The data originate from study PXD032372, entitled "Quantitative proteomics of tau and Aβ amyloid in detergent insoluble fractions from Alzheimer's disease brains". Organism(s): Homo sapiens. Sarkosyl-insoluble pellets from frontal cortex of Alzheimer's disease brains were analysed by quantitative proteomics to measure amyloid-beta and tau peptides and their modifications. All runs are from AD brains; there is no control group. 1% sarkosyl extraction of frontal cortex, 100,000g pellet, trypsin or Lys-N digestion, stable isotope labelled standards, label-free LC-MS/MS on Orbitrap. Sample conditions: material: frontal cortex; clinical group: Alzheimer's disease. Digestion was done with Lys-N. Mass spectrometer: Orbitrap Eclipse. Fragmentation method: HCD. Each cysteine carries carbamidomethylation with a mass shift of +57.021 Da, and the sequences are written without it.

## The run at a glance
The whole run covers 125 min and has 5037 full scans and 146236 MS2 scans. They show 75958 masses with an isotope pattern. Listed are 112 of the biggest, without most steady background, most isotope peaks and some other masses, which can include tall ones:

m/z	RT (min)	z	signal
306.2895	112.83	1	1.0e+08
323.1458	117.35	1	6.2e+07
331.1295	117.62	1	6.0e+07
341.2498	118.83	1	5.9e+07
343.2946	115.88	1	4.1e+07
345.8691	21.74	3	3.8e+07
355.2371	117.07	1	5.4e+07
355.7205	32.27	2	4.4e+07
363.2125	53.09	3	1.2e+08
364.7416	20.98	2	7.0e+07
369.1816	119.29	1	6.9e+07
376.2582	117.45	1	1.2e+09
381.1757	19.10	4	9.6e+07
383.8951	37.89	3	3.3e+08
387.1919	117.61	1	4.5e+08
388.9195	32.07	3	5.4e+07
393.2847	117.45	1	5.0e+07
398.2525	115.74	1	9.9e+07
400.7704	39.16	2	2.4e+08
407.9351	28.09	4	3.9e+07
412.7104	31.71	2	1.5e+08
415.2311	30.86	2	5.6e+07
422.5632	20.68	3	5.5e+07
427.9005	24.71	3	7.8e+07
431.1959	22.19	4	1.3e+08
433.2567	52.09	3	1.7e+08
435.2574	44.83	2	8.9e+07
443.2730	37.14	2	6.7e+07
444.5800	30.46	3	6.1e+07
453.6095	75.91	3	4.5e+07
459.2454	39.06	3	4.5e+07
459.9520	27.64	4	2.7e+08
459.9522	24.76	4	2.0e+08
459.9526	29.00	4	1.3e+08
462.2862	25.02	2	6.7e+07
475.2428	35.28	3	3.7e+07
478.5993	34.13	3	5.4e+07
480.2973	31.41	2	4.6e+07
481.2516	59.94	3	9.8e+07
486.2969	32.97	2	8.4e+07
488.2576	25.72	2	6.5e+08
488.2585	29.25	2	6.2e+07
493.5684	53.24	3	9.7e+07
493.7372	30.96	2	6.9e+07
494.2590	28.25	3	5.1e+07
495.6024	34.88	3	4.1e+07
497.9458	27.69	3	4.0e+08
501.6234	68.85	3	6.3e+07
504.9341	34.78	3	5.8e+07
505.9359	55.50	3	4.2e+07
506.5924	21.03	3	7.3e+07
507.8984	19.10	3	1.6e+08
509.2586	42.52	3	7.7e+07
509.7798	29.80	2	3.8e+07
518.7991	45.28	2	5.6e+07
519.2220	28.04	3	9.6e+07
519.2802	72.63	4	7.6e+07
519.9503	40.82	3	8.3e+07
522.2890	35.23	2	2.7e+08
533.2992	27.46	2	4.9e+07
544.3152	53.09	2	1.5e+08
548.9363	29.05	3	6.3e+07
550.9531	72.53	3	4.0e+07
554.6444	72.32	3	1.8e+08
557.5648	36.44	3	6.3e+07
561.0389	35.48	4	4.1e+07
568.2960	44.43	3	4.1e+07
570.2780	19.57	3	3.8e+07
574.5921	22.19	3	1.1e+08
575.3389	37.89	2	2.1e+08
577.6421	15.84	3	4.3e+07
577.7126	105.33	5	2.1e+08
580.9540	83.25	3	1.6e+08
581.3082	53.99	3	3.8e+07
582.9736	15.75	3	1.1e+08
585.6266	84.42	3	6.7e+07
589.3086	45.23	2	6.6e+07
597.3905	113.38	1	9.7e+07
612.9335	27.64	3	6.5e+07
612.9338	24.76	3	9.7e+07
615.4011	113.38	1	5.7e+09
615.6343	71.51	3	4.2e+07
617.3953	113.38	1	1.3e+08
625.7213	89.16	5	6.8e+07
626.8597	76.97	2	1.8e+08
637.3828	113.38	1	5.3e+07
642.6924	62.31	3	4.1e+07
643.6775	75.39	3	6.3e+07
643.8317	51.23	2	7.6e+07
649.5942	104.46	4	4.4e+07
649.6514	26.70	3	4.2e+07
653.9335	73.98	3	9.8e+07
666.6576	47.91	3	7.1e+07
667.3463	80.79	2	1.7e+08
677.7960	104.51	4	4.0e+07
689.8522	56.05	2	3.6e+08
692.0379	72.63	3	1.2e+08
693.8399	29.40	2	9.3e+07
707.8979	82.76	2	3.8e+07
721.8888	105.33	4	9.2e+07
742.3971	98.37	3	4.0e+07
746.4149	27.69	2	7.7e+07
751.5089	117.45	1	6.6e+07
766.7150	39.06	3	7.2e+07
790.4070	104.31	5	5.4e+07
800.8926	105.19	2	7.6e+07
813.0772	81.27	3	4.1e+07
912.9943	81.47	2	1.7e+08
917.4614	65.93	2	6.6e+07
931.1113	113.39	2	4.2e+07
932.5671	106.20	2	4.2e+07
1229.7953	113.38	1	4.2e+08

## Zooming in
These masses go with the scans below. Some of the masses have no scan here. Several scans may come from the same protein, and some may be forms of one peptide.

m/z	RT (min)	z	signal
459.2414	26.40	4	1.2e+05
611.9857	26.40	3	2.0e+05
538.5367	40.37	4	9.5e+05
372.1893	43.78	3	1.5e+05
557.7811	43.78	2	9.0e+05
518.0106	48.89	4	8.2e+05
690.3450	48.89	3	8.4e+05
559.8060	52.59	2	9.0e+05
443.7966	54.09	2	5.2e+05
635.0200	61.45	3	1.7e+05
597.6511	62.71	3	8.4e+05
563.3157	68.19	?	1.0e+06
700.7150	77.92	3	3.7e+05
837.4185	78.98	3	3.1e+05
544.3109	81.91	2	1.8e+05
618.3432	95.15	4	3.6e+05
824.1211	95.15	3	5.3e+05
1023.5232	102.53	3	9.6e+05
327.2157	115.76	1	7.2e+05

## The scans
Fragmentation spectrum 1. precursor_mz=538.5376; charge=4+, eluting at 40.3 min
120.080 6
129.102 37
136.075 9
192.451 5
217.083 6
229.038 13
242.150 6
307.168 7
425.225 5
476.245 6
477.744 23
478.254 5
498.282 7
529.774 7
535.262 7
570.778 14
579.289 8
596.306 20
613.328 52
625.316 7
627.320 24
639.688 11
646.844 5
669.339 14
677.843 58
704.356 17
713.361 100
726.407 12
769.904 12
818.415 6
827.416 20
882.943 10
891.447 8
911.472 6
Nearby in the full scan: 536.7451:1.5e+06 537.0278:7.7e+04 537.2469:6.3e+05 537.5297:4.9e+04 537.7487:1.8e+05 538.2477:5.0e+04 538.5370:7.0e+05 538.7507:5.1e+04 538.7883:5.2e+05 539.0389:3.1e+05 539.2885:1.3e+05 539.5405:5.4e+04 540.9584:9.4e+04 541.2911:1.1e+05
Labelled peaks:
* 120.080 = b2-18^2
* 217.083 = y2-18
* 242.150 = internal-QL
* 307.168 = b5^2
* 477.744 = y8^2
* 535.262 = y9^2
* 570.778 = y10^2
* 596.306 = b5-17
* 613.328 = b5
* 627.320 = y11^2
* 639.688 = b17^3
* 677.843 = y12^2
* 704.356 = y13-18^2
* 713.361 = y13^2
* 726.407 = b6
* 769.904 = y14^2
* 818.415 = y15-18^2
* 827.416 = y15^2
* 891.447 = y16^2
Rank 1: KQLQDIATLADQRRAAHES, 0.99

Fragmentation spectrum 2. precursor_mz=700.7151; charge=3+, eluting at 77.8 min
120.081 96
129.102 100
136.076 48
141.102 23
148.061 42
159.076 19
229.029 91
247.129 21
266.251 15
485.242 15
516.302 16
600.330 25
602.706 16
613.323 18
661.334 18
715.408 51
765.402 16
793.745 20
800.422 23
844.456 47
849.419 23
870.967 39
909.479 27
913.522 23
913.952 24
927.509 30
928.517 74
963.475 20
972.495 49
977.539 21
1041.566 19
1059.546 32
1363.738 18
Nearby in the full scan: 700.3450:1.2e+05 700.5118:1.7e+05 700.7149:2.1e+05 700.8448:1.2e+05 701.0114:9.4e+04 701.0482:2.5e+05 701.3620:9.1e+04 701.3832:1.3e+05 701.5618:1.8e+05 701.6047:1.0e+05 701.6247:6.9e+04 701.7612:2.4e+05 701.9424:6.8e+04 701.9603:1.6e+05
Labelled peaks:
* 148.061 = y1
* 247.129 = y2
* 600.330 = b5
* 715.408 = y6
* 844.456 = y7
* 870.967 = b15^2
* 927.509 = b16^2
* 928.517 = b8
* 1059.546 = y9
Rank 1: KTLQEVTQLSQEAQRIVE, 0.99

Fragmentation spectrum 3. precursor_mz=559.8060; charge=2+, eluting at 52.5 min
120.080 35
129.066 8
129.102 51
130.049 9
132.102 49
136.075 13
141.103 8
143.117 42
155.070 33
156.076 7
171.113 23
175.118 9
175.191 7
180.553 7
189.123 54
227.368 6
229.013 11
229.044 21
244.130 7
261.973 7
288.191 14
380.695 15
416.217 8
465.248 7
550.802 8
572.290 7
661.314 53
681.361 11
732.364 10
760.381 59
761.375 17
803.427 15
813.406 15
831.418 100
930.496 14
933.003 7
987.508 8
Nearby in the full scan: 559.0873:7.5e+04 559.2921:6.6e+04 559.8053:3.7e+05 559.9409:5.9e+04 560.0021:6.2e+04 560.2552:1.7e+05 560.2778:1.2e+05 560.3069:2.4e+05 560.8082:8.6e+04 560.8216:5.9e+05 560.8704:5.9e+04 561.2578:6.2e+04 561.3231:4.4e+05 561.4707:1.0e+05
Labelled peaks:
* 132.102 = y1
* 171.113 = y2-18
* 189.123 = y2
* 244.130 = b2
* 288.191 = y3
* 380.695 = b8^2
* 416.217 = b9^2
* 550.802 = prec-18^2
* 661.314 = b7
* 760.381 = b8
* 803.427 = a9
* 813.406 = b9-18
* 831.418 = b9
* 930.496 = b10
* 987.508 = b11
Rank 1: KDTSASAVAVGL, 0.99

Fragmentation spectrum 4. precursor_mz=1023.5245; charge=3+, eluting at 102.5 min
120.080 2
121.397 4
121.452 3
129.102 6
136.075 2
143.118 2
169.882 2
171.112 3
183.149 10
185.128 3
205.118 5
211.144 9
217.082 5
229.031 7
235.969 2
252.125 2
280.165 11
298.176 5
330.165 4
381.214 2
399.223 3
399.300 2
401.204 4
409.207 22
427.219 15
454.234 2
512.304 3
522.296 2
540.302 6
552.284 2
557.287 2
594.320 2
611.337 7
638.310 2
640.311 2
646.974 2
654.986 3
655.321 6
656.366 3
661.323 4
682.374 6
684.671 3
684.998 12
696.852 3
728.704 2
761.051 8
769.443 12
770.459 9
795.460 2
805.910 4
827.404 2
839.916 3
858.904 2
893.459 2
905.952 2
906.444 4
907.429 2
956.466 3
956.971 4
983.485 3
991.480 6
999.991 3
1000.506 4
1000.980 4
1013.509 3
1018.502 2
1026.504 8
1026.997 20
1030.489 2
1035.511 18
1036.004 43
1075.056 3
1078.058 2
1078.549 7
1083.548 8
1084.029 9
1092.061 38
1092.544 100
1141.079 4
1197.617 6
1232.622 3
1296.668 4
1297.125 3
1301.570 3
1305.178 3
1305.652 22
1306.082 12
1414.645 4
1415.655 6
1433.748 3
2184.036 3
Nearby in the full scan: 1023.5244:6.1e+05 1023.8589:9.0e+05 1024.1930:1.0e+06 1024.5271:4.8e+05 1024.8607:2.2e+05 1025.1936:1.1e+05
Labelled peaks:
* 120.080 = Imm-F
* 205.118 = y2
* 280.165 = internal-PIS-18
* 298.176 = internal-PIS
* 401.204 = internal-SEIA
* 427.219 = internal-PISE
* 557.287 = b5
* 656.366 = b6
* 769.443 = b7
* 839.916 = b15-18^2
* 905.952 = b16^2
* 956.466 = b17^2
* 956.971 = b17^2 isotope
* 991.480 = b18-17^2
* 999.991 = b18^2
* 1026.504 = b19-18^2
* 1026.997 = b19-17^2
* 1035.511 = b19^2
* 1036.004 = y20-17^2
* 1083.548 = b20-17^2
* 1092.061 = b20^2
* 1296.668 = b24-17^2
* 1305.178 = b24^2
Rank 1: KEVEAVIPDHCIFASNTSALPISEIAAVS, 0.90

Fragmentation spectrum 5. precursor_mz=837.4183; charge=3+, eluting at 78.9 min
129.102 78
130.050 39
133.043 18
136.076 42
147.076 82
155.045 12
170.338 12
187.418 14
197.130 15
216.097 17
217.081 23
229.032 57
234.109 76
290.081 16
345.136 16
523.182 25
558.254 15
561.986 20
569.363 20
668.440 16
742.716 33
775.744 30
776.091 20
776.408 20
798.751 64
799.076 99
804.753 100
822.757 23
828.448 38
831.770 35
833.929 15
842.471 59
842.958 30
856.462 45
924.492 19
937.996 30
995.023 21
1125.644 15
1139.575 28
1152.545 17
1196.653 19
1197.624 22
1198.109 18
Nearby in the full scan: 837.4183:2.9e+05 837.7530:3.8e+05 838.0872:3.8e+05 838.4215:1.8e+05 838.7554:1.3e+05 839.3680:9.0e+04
Labelled peaks:
* 130.050 = y1-17
* 133.043 = Imm-C(cam)
* 136.076 = Imm-Y
* 147.076 = y1
* 216.097 = y2-18
* 217.081 = y2-17
* 234.109 = y2
* 345.136 = y3-18
* 523.182 = y4
* 569.363 = b5
* 668.440 = b6
* 856.462 = b17^2
* 937.996 = b18^2
Rank 1: KIIDVVKTGIEQGSDAGYLCESQ, 0.90

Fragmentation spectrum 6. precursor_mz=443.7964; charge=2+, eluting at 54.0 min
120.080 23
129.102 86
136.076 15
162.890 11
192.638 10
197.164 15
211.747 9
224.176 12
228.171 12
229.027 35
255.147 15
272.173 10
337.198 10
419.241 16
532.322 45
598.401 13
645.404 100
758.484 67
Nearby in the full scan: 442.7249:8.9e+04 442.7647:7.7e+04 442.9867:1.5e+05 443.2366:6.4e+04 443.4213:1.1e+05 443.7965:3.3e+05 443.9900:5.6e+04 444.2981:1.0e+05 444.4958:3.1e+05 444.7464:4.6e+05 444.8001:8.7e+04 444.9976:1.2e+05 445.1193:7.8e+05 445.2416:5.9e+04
Labelled peaks:
* 120.080 = Imm-F
* 224.176 = b2-18
* 255.147 = y2-17
* 272.173 = y2
* 419.241 = y3
* 532.322 = y4
* 598.401 = b5-17
* 645.404 = y5
* 758.484 = y6
Rank 1: KLILFPR, 0.99

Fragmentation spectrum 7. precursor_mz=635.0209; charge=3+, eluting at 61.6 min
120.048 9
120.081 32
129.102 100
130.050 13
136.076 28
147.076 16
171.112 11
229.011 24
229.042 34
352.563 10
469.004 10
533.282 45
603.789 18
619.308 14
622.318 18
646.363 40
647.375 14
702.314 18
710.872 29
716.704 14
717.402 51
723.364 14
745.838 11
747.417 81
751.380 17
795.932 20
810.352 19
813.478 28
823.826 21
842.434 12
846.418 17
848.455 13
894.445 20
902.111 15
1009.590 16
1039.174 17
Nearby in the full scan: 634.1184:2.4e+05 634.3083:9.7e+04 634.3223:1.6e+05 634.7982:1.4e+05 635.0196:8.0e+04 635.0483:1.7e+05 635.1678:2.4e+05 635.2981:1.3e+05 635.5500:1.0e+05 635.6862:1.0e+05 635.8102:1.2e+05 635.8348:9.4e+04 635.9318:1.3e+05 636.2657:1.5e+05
Labelled peaks:
* 136.076 = Imm-Y
* 533.282 = y4-18
* 747.417 = y6
* 795.932 = y14^2
* 813.478 = b8
* 894.445 = y7
* 1009.590 = b10
Rank 1: KLATQLTGPVM(+15.99)PVRNVY, 0.90

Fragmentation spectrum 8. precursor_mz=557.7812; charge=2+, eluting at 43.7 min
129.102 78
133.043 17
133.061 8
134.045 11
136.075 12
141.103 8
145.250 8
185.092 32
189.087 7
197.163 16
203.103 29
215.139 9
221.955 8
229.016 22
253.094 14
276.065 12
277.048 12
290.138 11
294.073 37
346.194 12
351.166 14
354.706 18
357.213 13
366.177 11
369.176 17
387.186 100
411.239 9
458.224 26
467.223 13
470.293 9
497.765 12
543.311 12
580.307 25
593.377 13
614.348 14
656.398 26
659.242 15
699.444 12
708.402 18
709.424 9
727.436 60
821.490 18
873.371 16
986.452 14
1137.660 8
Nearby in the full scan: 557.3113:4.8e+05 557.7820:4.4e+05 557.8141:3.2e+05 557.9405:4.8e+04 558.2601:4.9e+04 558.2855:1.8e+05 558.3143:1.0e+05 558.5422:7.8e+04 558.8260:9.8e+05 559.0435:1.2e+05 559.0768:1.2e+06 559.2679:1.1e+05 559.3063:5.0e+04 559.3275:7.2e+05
Labelled peaks:
* 133.043 = Imm-C(cam)
* 134.045 = y1
* 276.065 = y2-18
* 294.073 = y2
* 346.194 = b6-17^2
* 354.706 = b6^2
* 366.177 = internal-LHD
* 467.223 = internal-TLHD
* 593.377 = b5
* 659.242 = y5
* 708.402 = b6
* 821.490 = b7
* 873.371 = y7
* 986.452 = y8
Rank 1: KLTLHDLCD, 0.99

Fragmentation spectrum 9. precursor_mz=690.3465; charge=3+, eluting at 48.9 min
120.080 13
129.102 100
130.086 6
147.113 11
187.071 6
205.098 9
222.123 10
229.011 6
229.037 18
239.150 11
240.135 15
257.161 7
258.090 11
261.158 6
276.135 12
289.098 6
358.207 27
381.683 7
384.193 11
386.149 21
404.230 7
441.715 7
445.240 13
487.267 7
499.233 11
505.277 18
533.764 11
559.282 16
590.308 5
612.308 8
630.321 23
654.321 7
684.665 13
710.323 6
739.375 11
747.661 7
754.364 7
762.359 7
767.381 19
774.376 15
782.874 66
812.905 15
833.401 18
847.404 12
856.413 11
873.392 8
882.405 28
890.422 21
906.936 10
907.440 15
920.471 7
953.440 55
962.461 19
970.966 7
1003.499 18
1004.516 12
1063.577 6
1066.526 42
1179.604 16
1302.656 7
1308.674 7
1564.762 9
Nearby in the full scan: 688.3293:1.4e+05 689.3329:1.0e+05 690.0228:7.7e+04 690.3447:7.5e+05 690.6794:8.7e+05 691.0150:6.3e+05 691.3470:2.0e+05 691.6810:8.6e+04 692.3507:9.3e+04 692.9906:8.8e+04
Labelled peaks:
* 120.080 = b2-18^2
* 129.102 = y1-18
* 130.086 = y1-17
* 147.113 = y1
* 187.071 = internal-AD
* 239.150 = b2-18
* 240.135 = b2-17
* 257.161 = b2
* 258.090 = internal-PC
* 261.158 = y2
* 276.135 = internal-QF
* 289.098 = internal-CQ
* 358.207 = y3
* 381.683 = b6^2
* 384.193 = y7^2
* 386.149 = internal-PCQ
* 404.230 = b3
* 445.240 = y4
* 487.267 = b4-18
* 499.233 = internal-PCQL
* 505.277 = b4
* 533.764 = y10^2
* 559.282 = y5
* 590.308 = y11^2
* 612.308 = y6-18
* 630.321 = y6
* 684.665 = prec-17^3
* 762.359 = b6
* 767.381 = y7
* 774.376 = y14-17^2
* 782.874 = y14^2
* 812.905 = b14^2
* 833.401 = y15^2
* 847.404 = b15-18^2
* 856.413 = b15^2
* 873.392 = b7-17
* 882.405 = y8
* 890.422 = b7
* 906.936 = y16^2
* 907.440 = y16^2 isotope
* 953.440 = y9
* 962.461 = y17-17^2
* 970.966 = y17^2
* 1003.499 = b8
* 1066.526 = y10
* 1179.604 = y11
* 1302.656 = b11
* 1564.762 = y14
Rank 1: KQFTPCQLLADHANSPNK, 0.99

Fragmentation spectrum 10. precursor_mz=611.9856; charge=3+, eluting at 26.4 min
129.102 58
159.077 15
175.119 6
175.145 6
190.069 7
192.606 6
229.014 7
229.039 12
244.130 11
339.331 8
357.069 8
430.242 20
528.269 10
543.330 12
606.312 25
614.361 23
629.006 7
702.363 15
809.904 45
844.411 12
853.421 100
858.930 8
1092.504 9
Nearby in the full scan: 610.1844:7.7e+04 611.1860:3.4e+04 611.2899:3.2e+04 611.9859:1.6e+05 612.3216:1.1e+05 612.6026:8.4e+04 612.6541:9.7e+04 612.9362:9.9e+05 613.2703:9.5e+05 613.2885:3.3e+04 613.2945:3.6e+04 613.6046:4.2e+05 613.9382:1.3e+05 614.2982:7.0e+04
Labelled peaks:
* 175.119 = y1
* 430.242 = y4
* 543.330 = y5
* 606.312 = prec-17^3
* 614.361 = y6
* 702.363 = y14^2
* 809.904 = y16^2
* 844.411 = y17-18^2
* 853.421 = y17^2
Rank 1: KSSQGSRSSSLDALGPTR, 0.90

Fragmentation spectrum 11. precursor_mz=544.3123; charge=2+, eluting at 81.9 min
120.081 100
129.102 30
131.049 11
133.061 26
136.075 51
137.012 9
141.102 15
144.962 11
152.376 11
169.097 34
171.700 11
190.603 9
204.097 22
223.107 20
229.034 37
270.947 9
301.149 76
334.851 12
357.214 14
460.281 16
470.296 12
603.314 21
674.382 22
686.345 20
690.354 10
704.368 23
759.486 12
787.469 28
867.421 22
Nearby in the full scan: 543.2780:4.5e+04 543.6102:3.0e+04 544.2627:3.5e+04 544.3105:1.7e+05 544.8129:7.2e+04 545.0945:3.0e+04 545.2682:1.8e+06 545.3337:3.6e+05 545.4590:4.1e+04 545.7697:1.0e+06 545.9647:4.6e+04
Labelled peaks:
* 120.081 = Imm-F
* 133.061 = y1
* 141.102 = internal-PA-28
* 169.097 = internal-PA
* 204.097 = y2
* 301.149 = y3
* 357.214 = b3
* 470.296 = b4
* 674.382 = b6
* 787.469 = b7
Rank 1: KDILFGIPAN, 0.99

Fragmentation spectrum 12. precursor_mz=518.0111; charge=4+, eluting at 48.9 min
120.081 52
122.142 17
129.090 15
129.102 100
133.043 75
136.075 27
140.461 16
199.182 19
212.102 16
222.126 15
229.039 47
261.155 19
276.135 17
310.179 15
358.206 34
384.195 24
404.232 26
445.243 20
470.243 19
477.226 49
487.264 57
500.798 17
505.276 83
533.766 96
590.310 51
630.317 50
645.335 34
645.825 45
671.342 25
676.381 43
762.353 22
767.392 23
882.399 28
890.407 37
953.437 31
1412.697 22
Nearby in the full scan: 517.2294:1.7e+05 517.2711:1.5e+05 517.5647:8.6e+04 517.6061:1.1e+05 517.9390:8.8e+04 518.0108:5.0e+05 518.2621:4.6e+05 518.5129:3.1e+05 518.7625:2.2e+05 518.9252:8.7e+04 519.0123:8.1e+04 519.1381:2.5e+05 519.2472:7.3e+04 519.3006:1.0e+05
The same neutral mass as scan 9, in a different charge state and at about the same time. The peaks in common include that scan's y4, y6, y7, y7^2, y8, y9, y10^2 and y11^2.
Labelled peaks:
* 120.081 = b2-18^2
* 129.102 = y1-18
* 133.043 = Imm-C(cam)
* 212.102 = internal-PN
* 261.155 = y2
* 276.135 = internal-QF
* 358.206 = y3
* 384.195 = y7^2
* 404.232 = b3
* 445.243 = y4
* 477.226 = y9^2
* 487.264 = b4-18
* 505.276 = b4
* 533.766 = y10^2
* 590.310 = y11^2
* 630.317 = y6
* 645.335 = y12-18^2
* 645.825 = y12-17^2
* 762.353 = b6
* 767.392 = y7
* 882.399 = y8
* 890.407 = b7
* 953.437 = y9
Rank 1: KQFTPCQLLADHANSPNK, 0.99

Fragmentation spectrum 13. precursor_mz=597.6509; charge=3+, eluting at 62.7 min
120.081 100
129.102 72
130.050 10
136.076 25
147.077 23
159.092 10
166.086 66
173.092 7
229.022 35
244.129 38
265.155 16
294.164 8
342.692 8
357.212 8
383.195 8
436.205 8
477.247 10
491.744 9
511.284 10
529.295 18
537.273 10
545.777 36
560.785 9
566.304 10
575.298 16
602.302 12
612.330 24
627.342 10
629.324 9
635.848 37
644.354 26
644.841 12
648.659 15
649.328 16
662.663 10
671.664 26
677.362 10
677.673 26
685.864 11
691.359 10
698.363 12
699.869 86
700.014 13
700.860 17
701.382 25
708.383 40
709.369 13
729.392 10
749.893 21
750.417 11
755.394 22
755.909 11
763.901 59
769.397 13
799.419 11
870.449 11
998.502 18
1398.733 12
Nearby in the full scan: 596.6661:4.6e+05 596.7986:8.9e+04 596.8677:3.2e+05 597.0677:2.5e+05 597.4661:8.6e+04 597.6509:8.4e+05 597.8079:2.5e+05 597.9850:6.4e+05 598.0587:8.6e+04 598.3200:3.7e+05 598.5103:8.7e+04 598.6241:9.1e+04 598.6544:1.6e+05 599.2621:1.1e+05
Labelled peaks:
* 120.081 = Imm-F
* 166.086 = y1
* 173.092 = internal-AT
* 244.129 = b2
* 265.155 = y2
* 511.284 = b5-18
* 529.295 = b5
* 537.273 = y9-17^2
* 545.777 = y9^2
* 612.330 = b6-18
* 635.848 = b12^2
* 649.328 = y5
* 691.359 = b13-17^2
* 699.869 = b13^2
* 701.382 = b7
* 755.394 = b14-17^2
* 763.901 = b14^2
* 1398.733 = b13
Rank 1: KDATLTALDRGQQQVF, 0.99

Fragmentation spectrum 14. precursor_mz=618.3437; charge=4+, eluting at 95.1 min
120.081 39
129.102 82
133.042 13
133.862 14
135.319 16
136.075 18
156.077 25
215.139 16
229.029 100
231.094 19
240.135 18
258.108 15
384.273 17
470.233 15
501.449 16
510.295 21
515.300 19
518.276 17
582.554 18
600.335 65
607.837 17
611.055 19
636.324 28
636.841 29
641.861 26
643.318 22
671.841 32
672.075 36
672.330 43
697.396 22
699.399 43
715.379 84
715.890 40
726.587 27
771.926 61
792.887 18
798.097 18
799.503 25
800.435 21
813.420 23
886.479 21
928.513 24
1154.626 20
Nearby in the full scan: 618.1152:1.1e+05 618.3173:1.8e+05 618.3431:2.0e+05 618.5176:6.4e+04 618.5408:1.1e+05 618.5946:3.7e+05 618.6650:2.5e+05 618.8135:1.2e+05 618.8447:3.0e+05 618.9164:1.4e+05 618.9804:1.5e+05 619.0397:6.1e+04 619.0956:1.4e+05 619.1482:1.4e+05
Against scan 2, this peptide measures about 370.22 Da heavier. Shared peaks include that scan's b5 and b8. Moved by the same mass: that scan's y1 to 518.276 (y4 here).
Labelled peaks:
* 518.276 = y4
* 600.335 = b5
* 607.837 = y10^2
* 699.399 = b6
* 715.379 = y12^2
* 771.926 = y13^2
* 886.479 = y15^2
* 928.513 = b8
Rank 1: KTLQEVTQLSQEAQRIVEKLE, 0.90

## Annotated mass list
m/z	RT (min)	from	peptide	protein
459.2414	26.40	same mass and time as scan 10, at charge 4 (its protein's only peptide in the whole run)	KSSQGSRSSSLDALGPTR	C1orf198 (rests on one peptide)
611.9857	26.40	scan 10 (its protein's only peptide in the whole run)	KSSQGSRSSSLDALGPTR	C1orf198 (rests on one peptide)
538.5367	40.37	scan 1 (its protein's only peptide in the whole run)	KQLQDIATLADQRRAAHES	IPO7 (rests on one peptide)
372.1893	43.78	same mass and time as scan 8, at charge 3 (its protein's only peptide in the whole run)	KLTLHDLCD	TPM3 (rests on one peptide)
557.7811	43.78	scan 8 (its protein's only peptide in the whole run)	KLTLHDLCD	TPM3 (rests on one peptide)
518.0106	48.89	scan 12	KQFTPCQLLADHANSPNK	HADHA
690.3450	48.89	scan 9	KQFTPCQLLADHANSPNK	HADHA
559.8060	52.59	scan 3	KDTSASAVAVGL	HADHA
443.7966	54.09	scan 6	KLILFPR	RPL13
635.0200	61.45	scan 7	KLATQLTGPVM(+15.99)PVRNVY	RPL13
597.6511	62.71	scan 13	KDATLTALDRGQQQVF	HADHA
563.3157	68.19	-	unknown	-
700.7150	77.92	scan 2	KTLQEVTQLSQEAQRIVE	HADHA
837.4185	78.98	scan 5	KIIDVVKTGIEQGSDAGYLCESQ	HADHA
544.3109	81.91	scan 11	KDILFGIPAN	DLGAP1 (or a close relative)
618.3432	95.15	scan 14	KTLQEVTQLSQEAQRIVEKLE	HADHA
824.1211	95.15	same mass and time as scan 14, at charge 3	KTLQEVTQLSQEAQRIVEKLE	HADHA
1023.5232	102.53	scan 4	KEVEAVIPDHCIFASNTSALPISEIAAVS	HADHA
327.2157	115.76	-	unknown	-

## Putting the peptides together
- Scans 2, 3, 4, 5, 9, 12, 13 and 14: 7 peptides of Trifunctional enzyme subunit alpha, mitochondrial (HADHA, P40939). These scans cover residues 111-131, 303-325, 390-405, 460-488, 519-530 and 742-759 of its 763 residues.
- Scans 6 and 7: 2 peptides of Large ribosomal subunit protein eL13 (RPL13, P26373). These scans cover residues 123-129 and 145-161 of its 211 residues.